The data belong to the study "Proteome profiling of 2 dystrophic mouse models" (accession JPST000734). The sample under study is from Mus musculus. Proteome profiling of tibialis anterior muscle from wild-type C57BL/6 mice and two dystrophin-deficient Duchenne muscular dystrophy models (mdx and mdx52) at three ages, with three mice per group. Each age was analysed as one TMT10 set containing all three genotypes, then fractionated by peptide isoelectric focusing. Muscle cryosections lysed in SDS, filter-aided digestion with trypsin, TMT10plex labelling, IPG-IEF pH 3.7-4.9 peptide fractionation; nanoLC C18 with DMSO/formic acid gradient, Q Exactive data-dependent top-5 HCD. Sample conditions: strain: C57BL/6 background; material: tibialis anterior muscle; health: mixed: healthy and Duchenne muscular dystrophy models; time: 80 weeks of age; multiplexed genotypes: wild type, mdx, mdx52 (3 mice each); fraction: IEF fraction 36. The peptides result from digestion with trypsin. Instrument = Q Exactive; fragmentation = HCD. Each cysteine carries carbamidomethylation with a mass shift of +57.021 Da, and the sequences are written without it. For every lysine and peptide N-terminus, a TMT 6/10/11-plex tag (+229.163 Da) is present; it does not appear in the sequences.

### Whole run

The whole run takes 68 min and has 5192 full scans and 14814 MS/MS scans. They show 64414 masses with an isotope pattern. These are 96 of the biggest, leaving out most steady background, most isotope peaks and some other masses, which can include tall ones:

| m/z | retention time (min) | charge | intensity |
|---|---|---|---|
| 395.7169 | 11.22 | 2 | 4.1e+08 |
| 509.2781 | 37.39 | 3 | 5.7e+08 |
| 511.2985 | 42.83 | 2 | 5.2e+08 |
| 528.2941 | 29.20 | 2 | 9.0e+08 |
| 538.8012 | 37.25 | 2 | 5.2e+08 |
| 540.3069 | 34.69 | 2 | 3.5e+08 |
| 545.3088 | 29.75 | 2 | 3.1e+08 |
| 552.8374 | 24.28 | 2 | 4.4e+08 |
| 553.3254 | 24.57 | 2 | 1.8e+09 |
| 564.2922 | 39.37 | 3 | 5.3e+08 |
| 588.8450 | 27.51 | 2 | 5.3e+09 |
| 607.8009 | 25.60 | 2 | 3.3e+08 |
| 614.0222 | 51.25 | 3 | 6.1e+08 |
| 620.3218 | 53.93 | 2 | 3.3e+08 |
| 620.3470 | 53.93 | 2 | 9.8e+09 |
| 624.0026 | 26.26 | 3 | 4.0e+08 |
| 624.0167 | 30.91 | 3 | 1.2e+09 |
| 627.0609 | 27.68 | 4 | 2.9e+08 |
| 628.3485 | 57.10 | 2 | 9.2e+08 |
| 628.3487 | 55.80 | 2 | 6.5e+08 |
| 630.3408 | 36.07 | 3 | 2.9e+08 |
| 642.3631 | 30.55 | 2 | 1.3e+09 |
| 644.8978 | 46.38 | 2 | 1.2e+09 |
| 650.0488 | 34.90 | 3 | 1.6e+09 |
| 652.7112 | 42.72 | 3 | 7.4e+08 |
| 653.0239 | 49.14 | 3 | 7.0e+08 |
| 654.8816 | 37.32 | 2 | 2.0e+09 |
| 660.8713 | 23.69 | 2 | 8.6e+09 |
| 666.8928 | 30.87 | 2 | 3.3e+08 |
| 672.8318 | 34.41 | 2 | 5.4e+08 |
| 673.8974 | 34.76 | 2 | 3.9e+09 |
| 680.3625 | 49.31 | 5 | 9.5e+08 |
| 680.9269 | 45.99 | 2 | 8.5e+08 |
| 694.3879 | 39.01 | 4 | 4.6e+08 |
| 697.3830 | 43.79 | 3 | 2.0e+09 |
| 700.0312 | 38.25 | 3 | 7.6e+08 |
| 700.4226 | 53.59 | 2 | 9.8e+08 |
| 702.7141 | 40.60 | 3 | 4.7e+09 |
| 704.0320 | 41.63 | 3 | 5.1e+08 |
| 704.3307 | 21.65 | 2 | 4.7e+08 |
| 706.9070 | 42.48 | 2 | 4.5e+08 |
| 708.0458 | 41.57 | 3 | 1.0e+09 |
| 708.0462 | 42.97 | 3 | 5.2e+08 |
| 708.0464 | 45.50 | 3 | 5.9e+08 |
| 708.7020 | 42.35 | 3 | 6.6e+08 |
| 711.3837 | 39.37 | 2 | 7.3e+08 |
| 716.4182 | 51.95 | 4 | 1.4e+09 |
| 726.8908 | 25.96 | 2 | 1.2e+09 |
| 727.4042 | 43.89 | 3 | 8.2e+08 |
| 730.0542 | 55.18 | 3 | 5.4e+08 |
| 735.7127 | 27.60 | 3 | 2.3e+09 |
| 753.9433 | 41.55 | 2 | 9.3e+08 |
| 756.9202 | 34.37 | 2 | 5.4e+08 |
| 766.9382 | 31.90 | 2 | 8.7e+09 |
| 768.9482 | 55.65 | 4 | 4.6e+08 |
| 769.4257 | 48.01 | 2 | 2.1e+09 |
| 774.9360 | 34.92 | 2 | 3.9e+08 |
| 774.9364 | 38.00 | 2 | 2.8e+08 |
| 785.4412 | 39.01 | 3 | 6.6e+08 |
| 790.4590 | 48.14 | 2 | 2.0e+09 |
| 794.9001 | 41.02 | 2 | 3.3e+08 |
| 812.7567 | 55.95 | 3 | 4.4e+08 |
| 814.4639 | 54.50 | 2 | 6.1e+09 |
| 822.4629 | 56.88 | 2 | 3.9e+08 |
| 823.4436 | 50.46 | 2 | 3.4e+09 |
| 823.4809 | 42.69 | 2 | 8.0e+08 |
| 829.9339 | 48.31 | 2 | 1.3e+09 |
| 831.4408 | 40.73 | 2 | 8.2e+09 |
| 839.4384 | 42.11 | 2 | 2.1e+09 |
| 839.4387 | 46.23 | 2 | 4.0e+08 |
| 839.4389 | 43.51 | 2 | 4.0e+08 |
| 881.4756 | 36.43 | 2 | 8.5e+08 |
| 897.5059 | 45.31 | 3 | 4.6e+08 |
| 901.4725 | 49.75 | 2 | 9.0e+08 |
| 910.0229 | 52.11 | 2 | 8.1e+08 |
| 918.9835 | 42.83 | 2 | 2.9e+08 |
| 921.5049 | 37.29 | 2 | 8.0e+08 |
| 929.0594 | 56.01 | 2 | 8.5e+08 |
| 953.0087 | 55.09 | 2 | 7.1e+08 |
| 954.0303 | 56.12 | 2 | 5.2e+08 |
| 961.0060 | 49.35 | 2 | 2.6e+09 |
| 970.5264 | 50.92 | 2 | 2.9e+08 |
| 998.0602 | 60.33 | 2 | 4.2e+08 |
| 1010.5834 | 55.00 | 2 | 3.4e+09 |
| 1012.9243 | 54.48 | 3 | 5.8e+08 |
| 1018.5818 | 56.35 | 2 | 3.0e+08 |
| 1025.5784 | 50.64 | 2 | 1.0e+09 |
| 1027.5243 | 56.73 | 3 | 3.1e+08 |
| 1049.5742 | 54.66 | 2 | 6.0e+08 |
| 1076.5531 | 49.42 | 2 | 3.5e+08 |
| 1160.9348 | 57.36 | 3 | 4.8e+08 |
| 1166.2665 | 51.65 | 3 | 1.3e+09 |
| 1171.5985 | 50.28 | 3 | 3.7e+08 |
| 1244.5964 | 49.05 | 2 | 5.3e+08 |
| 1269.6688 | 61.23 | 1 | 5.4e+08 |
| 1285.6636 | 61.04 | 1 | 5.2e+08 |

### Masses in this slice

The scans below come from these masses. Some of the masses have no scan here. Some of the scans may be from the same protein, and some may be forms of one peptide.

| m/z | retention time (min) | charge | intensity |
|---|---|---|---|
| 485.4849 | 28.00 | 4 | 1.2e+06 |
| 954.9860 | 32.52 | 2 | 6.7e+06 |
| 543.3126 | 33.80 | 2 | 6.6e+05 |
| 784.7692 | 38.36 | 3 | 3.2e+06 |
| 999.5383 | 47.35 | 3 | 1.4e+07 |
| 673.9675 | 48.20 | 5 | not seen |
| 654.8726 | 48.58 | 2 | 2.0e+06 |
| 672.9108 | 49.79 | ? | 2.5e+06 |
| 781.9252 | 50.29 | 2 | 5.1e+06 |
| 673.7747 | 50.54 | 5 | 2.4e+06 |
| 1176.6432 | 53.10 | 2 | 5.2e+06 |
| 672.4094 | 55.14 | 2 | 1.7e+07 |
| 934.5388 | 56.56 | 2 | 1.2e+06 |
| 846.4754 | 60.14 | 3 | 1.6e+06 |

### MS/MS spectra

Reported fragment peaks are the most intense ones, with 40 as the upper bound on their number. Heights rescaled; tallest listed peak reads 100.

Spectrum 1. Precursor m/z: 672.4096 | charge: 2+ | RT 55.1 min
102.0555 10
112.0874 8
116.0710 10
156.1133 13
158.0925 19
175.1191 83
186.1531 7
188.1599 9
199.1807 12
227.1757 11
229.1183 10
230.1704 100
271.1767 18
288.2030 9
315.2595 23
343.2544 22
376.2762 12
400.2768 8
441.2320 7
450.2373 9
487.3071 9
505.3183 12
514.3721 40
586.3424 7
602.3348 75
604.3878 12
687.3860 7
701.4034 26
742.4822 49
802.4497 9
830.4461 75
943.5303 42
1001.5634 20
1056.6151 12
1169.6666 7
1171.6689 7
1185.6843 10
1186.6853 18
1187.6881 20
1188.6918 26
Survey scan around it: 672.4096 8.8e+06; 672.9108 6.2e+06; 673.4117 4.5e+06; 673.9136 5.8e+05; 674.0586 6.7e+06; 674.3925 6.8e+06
Matches:
* LGSDVELLLR (0.99)
Assignments: 175.12 y1; 288.20 y2; 514.37 y4; 742.48 y6; 1001.56 y9; 343.25 b1; 400.28 b2; 487.31 b3; 602.33 b4; 701.40 b5; 830.45 b6; 943.53 b7; 1056.62 b8; 158.09 y1-NH3; 271.18 y2-NH3; 315.26 a1; 802.45 a6; 199.18 internal LL-CO; 227.18 internal LL; 229.12 internal VE; 102.06 imm(E); 112.09 imm(R-NH3); 230.17 tag ion

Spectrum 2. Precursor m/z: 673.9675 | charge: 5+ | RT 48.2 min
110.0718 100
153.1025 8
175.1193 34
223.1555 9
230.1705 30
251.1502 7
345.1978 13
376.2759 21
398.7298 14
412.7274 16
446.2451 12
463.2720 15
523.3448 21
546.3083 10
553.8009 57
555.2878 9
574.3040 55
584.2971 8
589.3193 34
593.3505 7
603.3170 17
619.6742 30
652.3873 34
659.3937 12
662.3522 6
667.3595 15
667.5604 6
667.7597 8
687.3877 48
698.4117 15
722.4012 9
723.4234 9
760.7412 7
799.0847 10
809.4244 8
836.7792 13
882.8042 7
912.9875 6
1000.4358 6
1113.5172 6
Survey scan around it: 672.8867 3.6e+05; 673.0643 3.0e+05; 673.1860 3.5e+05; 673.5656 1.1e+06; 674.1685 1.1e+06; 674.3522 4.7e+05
Matches:
* DTQLHLDDALRGQ(+0.98)EDLKEQLAIVER picked at isotope +1 (0.40)
* DTQLHLDDALRGQEDLKEQ(+0.98)LAIVER picked at isotope +1 (0.30)
* DTQLHLDDALRGQEDLKEQLAIVER picked at isotope +2 (0.15)
Deamidation and a 13C precursor both add about 1 Da.
Assignments under the best match: 175.12 y1; 345.20 b1; 446.25 b2; 574.30 b3; 687.39 b4; 412.73 b5++; 584.30 b8++; 546.31 a3; 659.39 a4; 223.16 internal LH-CO; 251.15 internal LH; 110.07 imm(H); 230.17 tag ion

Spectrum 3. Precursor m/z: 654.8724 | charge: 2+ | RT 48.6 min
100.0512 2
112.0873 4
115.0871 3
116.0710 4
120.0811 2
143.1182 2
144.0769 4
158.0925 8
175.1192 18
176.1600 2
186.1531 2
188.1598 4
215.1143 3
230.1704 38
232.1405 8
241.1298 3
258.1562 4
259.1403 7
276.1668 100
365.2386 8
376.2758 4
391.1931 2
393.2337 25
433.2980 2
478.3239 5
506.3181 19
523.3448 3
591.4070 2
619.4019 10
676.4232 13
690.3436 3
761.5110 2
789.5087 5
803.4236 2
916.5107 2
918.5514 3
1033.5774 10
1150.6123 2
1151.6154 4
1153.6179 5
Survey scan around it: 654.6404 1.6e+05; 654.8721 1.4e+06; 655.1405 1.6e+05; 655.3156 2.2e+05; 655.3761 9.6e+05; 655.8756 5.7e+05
Matches:
* YLLGLEDTR (0.99)
Assignments: 175.12 y1; 276.17 y2; 391.19 y3; 690.34 y6; 803.42 y7; 916.51 y8; 393.23 b1; 506.32 b2; 619.40 b3; 676.42 b4; 789.51 b5; 918.55 b6; 1033.58 b7; 158.09 y1-NH3; 258.16 y2-H2O; 259.14 y2-NH3; 365.24 a1; 478.32 a2; 591.41 a3; 761.51 a5; 112.09 imm(R-NH3); 230.17 tag ion

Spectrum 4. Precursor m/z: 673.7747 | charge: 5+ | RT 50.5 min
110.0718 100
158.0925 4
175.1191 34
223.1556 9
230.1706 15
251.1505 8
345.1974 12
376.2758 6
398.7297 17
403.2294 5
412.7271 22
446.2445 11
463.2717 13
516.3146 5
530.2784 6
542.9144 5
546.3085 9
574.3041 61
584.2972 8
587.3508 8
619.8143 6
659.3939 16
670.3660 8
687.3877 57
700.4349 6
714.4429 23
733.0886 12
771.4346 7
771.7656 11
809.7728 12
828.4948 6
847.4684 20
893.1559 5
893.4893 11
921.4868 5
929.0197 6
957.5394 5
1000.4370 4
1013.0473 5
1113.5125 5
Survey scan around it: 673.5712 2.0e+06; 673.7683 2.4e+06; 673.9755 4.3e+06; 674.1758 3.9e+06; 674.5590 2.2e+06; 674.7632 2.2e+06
Matches:
* DTQLHLDDALRGQEDLKEQLAIVER picked at isotope +1 (0.99)
Assignments: 175.12 y1; 403.23 y3; 516.31 y4; 587.35 y5; 700.43 y6; 828.49 y7; 957.54 y8; 714.44 y10++; 929.02 y14++; 733.09 y17+++; 771.43 y18+++; 809.77 y19+++; 847.47 y20+++; 893.16 y21+++; 345.20 b1; 446.24 b2; 574.30 b3; 687.39 b4; 412.73 b5++; 584.30 b8++; 619.81 b9++; 158.09 y1-NH3; 670.37 b4-NH3; 546.31 a3; 659.39 a4; 223.16 internal LH-CO; 251.15 internal LH; 110.07 imm(H); 230.17 tag ion; 771.77 y18+++ iso1; 893.49 y21+++ iso1

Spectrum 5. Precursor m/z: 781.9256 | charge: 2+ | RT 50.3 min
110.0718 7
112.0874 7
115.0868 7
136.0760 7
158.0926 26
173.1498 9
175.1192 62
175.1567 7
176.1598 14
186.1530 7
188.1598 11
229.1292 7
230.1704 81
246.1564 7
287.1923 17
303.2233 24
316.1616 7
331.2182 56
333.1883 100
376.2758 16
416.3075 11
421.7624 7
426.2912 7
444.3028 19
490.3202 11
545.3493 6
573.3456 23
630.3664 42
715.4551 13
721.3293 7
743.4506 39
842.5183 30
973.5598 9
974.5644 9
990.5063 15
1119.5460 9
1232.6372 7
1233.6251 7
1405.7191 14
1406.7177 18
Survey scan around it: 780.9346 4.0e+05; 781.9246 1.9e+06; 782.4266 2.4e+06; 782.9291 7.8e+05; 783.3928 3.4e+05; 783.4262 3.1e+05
Matches:
* TIEGIVMAADSAR (0.99)
Assignments: 175.12 y1; 246.16 y2; 333.19 y3; 721.33 y7; 990.51 y10; 1119.55 y11; 1232.64 y12; 331.22 b1; 444.30 b2; 573.35 b3; 630.37 b4; 743.45 b5; 842.52 b6; 973.56 b7; 158.09 y1-NH3; 229.13 y2-NH3; 316.16 y3-NH3; 426.29 b2-H2O; 303.22 a1; 416.31 a2; 545.35 a3; 715.46 a5; 112.09 imm(R-NH3); 230.17 tag ion; 974.56 b7 iso1

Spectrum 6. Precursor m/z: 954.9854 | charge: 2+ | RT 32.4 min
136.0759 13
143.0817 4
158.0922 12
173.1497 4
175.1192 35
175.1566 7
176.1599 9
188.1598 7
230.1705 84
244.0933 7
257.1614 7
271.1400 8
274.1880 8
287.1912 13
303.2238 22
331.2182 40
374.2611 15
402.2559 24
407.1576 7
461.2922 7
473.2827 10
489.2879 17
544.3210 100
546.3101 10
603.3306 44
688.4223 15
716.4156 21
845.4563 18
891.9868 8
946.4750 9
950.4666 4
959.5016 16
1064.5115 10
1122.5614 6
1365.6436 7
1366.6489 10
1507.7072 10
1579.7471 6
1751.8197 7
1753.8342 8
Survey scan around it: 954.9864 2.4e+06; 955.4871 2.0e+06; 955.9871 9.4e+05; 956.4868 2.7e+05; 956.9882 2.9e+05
Matches:
* TASGGIENYQDAAQVR (0.99)
Assignments: 175.12 y1; 274.19 y2; 473.28 y4; 544.32 y5; 950.47 y8; 1064.51 y9; 331.22 b1; 402.26 b2; 489.29 b3; 546.31 b4; 603.33 b5; 716.42 b6; 845.46 b7; 959.50 b8; 1122.56 b9; 1365.64 b11; 158.09 y1-NH3; 257.16 y2-NH3; 303.22 a1; 374.26 a2; 461.29 a3; 688.42 a6; 946.48 precursor-NH3++; 143.08 internal AA; 244.09 internal EN; 271.14 internal AAQ; 407.16 internal ENY; 136.08 imm(Y); 230.17 tag ion; 1366.65 b11 iso1

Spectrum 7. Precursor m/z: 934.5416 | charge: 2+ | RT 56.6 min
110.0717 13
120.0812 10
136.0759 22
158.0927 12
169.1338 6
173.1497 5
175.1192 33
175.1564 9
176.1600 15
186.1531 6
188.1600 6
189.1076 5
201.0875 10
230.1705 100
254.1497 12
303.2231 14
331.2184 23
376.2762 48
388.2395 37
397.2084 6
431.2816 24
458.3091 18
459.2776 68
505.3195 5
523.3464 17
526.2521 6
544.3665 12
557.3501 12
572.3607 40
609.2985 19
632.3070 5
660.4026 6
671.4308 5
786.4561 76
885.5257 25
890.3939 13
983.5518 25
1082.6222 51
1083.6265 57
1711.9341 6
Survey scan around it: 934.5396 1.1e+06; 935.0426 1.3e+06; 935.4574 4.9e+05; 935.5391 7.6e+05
Matches:
* TGAIVDVPVGE(+14.02)ELLGR (0.45)
* TGAIVDVPVGEE(+14.02)LLGR (0.45)
Positional isomers that this scan does not fully resolve.
Assignments under the best match: 175.12 y1; 458.31 y4; 983.55 y9; 1082.62 y10; 331.22 b1; 388.24 b2; 459.28 b3; 572.36 b4; 671.43 b5; 786.46 b6; 885.53 b7; 158.09 y1-NH3; 303.22 a1; 431.28 a3; 544.37 a4; 201.09 internal GE(+14.02); 254.15 internal PVG; 397.21 internal PVGE(+14.02); 526.25 internal PVGE(+14.02)E; 230.17 tag ion; 1083.63 y10 iso1

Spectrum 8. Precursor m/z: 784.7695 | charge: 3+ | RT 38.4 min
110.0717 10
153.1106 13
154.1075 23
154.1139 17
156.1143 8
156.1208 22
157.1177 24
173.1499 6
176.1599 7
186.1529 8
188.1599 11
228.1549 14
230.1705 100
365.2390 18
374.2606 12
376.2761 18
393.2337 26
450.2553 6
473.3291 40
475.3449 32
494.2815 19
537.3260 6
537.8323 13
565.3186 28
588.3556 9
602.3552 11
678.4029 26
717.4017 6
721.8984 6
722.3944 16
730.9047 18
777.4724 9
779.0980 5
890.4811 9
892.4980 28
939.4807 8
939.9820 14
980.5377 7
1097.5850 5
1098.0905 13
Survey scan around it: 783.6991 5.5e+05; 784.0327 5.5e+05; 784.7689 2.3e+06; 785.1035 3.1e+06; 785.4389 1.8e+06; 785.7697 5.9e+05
Matches:
* TYALVGSNHSLTEICTK (0.60)
Assignments: 376.28 y1; 980.54 y6; 494.28 b2; 565.32 b3; 678.40 b4; 777.47 b5; 537.33 a3; 110.07 imm(H); 230.17 tag ion

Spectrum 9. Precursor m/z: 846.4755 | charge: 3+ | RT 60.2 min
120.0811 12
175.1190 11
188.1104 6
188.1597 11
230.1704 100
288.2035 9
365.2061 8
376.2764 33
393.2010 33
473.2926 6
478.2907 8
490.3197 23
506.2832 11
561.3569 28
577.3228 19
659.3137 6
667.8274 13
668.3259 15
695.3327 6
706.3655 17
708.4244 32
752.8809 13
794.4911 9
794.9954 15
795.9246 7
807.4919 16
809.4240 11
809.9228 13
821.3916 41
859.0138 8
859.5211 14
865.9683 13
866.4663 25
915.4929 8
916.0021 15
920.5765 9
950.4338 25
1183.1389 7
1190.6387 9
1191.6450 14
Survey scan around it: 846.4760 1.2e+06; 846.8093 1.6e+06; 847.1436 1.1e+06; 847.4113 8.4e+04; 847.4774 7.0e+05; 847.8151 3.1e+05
Matches:
* M(+31.99)LAEDELRDAVLLVFANK (0.90)
Assignments: 376.28 y1; 490.32 y2; 561.36 y3; 708.42 y4; 807.49 y5; 920.58 y6; 794.49 y12++; 859.01 y13++; 393.20 b1; 506.28 b2; 577.32 b3; 706.37 b4; 821.39 b5; 950.43 b6; 667.83 b9++; 752.88 b11++; 809.42 b12++; 865.97 b13++; 915.49 b14++; 473.29 y2-NH3; 659.31 b9-NH3++; 365.21 a1; 478.29 a2; 120.08 imm(F); 230.17 tag ion; 668.33 b9++ iso1; 795.00 y12++ iso1; 809.92 b12++ iso1; 859.52 y13++ iso1; 866.47 b13++ iso1; 916.00 b14++ iso1

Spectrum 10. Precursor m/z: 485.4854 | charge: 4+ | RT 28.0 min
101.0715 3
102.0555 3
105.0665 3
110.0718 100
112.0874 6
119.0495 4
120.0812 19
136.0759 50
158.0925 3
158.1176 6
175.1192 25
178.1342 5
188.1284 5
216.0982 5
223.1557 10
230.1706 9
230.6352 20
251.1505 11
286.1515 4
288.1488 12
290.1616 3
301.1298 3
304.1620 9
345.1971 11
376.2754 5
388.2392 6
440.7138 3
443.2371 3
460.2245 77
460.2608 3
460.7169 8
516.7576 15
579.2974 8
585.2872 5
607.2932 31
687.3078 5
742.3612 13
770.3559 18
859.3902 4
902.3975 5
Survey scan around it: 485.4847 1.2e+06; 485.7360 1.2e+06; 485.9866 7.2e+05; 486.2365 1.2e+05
Matches:
* DDFYHLSQEDRER (0.99)
Assignments: 175.12 y1; 304.16 y2; 460.26 y3; 230.64 y3++; 288.15 y4++; 516.76 y8++; 585.29 y9++; 345.20 b1; 460.22 b2; 607.29 b3; 770.36 b4; 158.09 y1-NH3; 286.15 y2-H2O; 443.24 y3-NH3; 687.31 y5-NH3; 902.40 y7-NH3; 579.30 a3; 742.36 a4; 216.10 internal SQ; 223.16 internal HL-CO; 251.15 internal HL; 301.13 internal YH; 101.07 imm(Q); 102.06 imm(E); 110.07 imm(H); 112.09 imm(R-NH3); 120.08 imm(F); 136.08 imm(Y); 230.17 tag ion

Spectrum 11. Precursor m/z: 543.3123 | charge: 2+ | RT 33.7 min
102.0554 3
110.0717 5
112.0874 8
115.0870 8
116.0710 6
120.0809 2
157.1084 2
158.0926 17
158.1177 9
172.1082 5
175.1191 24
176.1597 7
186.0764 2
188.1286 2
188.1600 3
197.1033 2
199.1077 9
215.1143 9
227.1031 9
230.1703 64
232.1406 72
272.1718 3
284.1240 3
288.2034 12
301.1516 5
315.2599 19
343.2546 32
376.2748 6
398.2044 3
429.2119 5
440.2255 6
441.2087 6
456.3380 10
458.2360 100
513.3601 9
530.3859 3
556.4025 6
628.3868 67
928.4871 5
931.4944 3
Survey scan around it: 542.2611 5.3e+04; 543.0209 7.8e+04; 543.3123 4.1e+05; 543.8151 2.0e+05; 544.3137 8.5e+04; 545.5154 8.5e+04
Matches:
* ILGDPEGR (0.98)
Assignments: 175.12 y1; 232.14 y2; 458.24 y4; 343.25 b1; 456.34 b2; 513.36 b3; 628.39 b4; 157.11 y1-H2O; 158.09 y1-NH3; 215.11 y2-NH3; 440.23 y4-H2O; 441.21 y4-NH3; 315.26 a1; 199.11 internal PE-CO; 227.10 internal PE; 284.12 internal PEG; 102.06 imm(E); 112.09 imm(R-NH3); 230.17 tag ion

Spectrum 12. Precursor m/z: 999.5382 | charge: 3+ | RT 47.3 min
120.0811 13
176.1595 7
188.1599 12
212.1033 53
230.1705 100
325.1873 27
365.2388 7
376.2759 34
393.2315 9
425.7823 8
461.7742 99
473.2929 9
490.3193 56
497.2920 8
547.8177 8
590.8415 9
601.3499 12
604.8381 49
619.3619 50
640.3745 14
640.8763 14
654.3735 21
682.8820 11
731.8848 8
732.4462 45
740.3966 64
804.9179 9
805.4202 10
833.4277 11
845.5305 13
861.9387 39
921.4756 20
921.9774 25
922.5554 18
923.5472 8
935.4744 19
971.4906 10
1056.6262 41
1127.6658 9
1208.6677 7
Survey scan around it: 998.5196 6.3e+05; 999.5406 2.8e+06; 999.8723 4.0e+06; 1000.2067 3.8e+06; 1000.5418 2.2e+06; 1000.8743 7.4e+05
Matches:
* YGKDATNVGDEGGFAPNILENK (0.99)
Assignments: 376.28 y1; 490.32 y2; 619.36 y3; 732.45 y4; 845.53 y5; 1056.63 y7; 1127.67 y8; 393.23 b1; 461.77 b4++; 497.29 b5++; 547.82 b6++; 1208.67 b7; 604.84 b7++; 654.37 b8++; 682.88 b9++; 740.40 b10++; 804.92 b11++; 833.43 b12++; 861.94 b13++; 935.47 b14++; 473.29 y2-NH3; 601.35 y3-H2O; 731.88 b10-NH3++; 365.24 a1; 212.10 internal PN; 325.19 internal PNI; 120.08 imm(F); 230.17 tag ion; 805.42 b11++ iso1

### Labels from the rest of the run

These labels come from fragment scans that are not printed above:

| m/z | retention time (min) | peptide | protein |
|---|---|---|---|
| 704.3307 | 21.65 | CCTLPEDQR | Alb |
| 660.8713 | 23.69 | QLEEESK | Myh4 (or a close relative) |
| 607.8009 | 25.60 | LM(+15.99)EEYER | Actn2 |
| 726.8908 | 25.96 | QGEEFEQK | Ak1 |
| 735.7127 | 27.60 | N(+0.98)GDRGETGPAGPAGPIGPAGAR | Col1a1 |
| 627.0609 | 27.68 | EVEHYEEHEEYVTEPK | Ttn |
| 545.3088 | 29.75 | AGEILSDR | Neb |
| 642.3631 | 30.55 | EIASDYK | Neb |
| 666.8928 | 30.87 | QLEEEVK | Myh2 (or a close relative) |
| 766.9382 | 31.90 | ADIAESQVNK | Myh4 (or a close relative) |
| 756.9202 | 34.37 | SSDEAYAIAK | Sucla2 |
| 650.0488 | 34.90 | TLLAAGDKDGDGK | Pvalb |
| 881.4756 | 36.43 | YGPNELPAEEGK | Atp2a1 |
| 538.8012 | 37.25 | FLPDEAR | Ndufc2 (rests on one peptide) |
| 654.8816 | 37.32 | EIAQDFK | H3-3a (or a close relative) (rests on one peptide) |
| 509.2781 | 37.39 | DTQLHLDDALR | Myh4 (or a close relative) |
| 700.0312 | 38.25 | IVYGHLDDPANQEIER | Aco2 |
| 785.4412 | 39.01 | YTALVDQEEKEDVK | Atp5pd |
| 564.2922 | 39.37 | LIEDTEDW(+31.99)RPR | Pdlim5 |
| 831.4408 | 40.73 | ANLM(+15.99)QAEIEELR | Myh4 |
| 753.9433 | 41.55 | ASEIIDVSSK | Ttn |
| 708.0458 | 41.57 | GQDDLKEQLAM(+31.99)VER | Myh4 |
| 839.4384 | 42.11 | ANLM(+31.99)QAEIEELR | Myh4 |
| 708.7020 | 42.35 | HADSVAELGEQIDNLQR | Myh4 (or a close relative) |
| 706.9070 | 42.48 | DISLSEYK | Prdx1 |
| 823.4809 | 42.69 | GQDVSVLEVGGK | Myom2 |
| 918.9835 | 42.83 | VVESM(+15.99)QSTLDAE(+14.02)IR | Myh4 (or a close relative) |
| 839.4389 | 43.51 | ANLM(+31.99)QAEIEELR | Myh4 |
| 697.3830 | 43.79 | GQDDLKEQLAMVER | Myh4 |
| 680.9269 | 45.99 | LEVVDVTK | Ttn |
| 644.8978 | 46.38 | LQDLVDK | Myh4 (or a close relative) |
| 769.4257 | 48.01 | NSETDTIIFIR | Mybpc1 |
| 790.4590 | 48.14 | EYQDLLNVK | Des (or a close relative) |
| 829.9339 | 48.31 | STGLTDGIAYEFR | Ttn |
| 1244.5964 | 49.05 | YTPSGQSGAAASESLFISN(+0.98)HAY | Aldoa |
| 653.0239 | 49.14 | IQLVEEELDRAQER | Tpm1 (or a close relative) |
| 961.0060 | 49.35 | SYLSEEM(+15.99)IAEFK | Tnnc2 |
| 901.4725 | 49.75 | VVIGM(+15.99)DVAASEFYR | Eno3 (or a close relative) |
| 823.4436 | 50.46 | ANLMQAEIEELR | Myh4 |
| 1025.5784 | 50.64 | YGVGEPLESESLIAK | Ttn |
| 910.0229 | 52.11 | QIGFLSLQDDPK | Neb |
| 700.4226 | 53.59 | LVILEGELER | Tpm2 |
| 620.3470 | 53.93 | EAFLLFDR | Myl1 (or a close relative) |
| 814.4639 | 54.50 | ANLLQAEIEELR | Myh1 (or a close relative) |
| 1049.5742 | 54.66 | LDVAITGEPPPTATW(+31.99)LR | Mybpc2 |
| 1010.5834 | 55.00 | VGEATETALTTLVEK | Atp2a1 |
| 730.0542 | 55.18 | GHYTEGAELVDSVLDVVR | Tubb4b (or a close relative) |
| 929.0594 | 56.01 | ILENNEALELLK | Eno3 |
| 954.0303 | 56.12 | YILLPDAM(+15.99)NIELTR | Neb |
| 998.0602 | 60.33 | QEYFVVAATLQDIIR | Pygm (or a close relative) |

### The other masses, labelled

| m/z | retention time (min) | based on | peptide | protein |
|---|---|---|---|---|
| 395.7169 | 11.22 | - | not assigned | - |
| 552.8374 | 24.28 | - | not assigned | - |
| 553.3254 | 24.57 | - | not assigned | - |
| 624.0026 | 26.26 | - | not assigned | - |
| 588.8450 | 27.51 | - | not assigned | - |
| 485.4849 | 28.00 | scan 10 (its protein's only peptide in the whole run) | DDFYHLSQEDRER | Vezt (rests on one peptide) |
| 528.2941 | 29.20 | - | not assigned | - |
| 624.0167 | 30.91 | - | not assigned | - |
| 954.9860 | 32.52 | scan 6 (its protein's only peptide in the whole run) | TASGGIENYQDAAQVR | Amy1 (rests on one peptide) |
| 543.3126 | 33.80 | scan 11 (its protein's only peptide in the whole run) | ILGDPEGR | Hspg2 (rests on one peptide) |
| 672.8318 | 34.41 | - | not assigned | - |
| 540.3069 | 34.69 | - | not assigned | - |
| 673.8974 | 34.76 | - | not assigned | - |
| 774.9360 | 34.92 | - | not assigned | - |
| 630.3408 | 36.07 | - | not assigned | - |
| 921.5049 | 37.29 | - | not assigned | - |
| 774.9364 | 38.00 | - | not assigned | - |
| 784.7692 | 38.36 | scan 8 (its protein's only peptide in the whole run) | TYALVGSNHSLTEICTK (uncertain) | Fry, if the peptide is right (rests on one peptide) |
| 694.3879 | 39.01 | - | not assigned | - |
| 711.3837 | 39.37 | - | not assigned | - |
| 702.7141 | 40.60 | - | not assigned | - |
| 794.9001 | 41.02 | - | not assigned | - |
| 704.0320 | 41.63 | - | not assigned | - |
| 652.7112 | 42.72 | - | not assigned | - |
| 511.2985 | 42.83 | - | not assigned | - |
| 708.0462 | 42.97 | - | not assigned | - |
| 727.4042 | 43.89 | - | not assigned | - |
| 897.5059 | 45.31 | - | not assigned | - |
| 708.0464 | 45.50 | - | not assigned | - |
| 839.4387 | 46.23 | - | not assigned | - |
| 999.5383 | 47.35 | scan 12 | YGKDATNVGDEGGFAPNILENK | Eno1 |
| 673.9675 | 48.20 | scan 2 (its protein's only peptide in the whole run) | DTQLHLDDALRGQ(+0.98)EDLKEQLAIVER picked at isotope +1 (uncertain) | Myh8 (or a close relative) (rests on one peptide) |
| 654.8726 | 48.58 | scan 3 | YLLGLEDTR | Srl |
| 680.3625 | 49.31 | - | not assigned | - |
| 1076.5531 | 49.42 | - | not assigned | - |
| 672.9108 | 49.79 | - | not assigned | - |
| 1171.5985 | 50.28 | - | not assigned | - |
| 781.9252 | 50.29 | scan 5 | TIEGIVMAADSAR | Srl |
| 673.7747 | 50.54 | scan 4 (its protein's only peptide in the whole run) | DTQLHLDDALRGQEDLKEQLAIVER picked at isotope +1 | Myh8 (or a close relative) (rests on one peptide) |
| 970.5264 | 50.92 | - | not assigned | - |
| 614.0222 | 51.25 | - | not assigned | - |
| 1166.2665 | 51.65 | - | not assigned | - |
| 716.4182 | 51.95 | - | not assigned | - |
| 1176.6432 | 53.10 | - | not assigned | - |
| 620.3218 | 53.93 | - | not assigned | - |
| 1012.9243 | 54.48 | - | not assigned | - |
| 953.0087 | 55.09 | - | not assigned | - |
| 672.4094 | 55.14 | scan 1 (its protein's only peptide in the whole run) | LGSDVELLLR | Lyrm7 (rests on one peptide) |
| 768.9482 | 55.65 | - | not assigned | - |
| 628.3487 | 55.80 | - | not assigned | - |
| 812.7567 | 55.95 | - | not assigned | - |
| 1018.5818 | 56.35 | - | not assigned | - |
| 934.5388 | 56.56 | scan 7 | TGAIVDVPVGE(+14.02)ELLGR (site uncertain) | Atp5f1a |
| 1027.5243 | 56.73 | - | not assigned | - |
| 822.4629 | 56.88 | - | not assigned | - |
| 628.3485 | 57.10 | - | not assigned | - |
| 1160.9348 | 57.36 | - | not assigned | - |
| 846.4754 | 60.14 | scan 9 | M(+31.99)LAEDELRDAVLLVFANK | Arf1 (or a close relative) |
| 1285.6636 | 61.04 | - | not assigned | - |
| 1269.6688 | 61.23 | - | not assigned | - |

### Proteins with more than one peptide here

- Scans 3 and 5: 2 peptides of Sarcalumenin (Srl, Q7TQ48). These scans cover residues 111-119 and 144-156 of its 472 residues.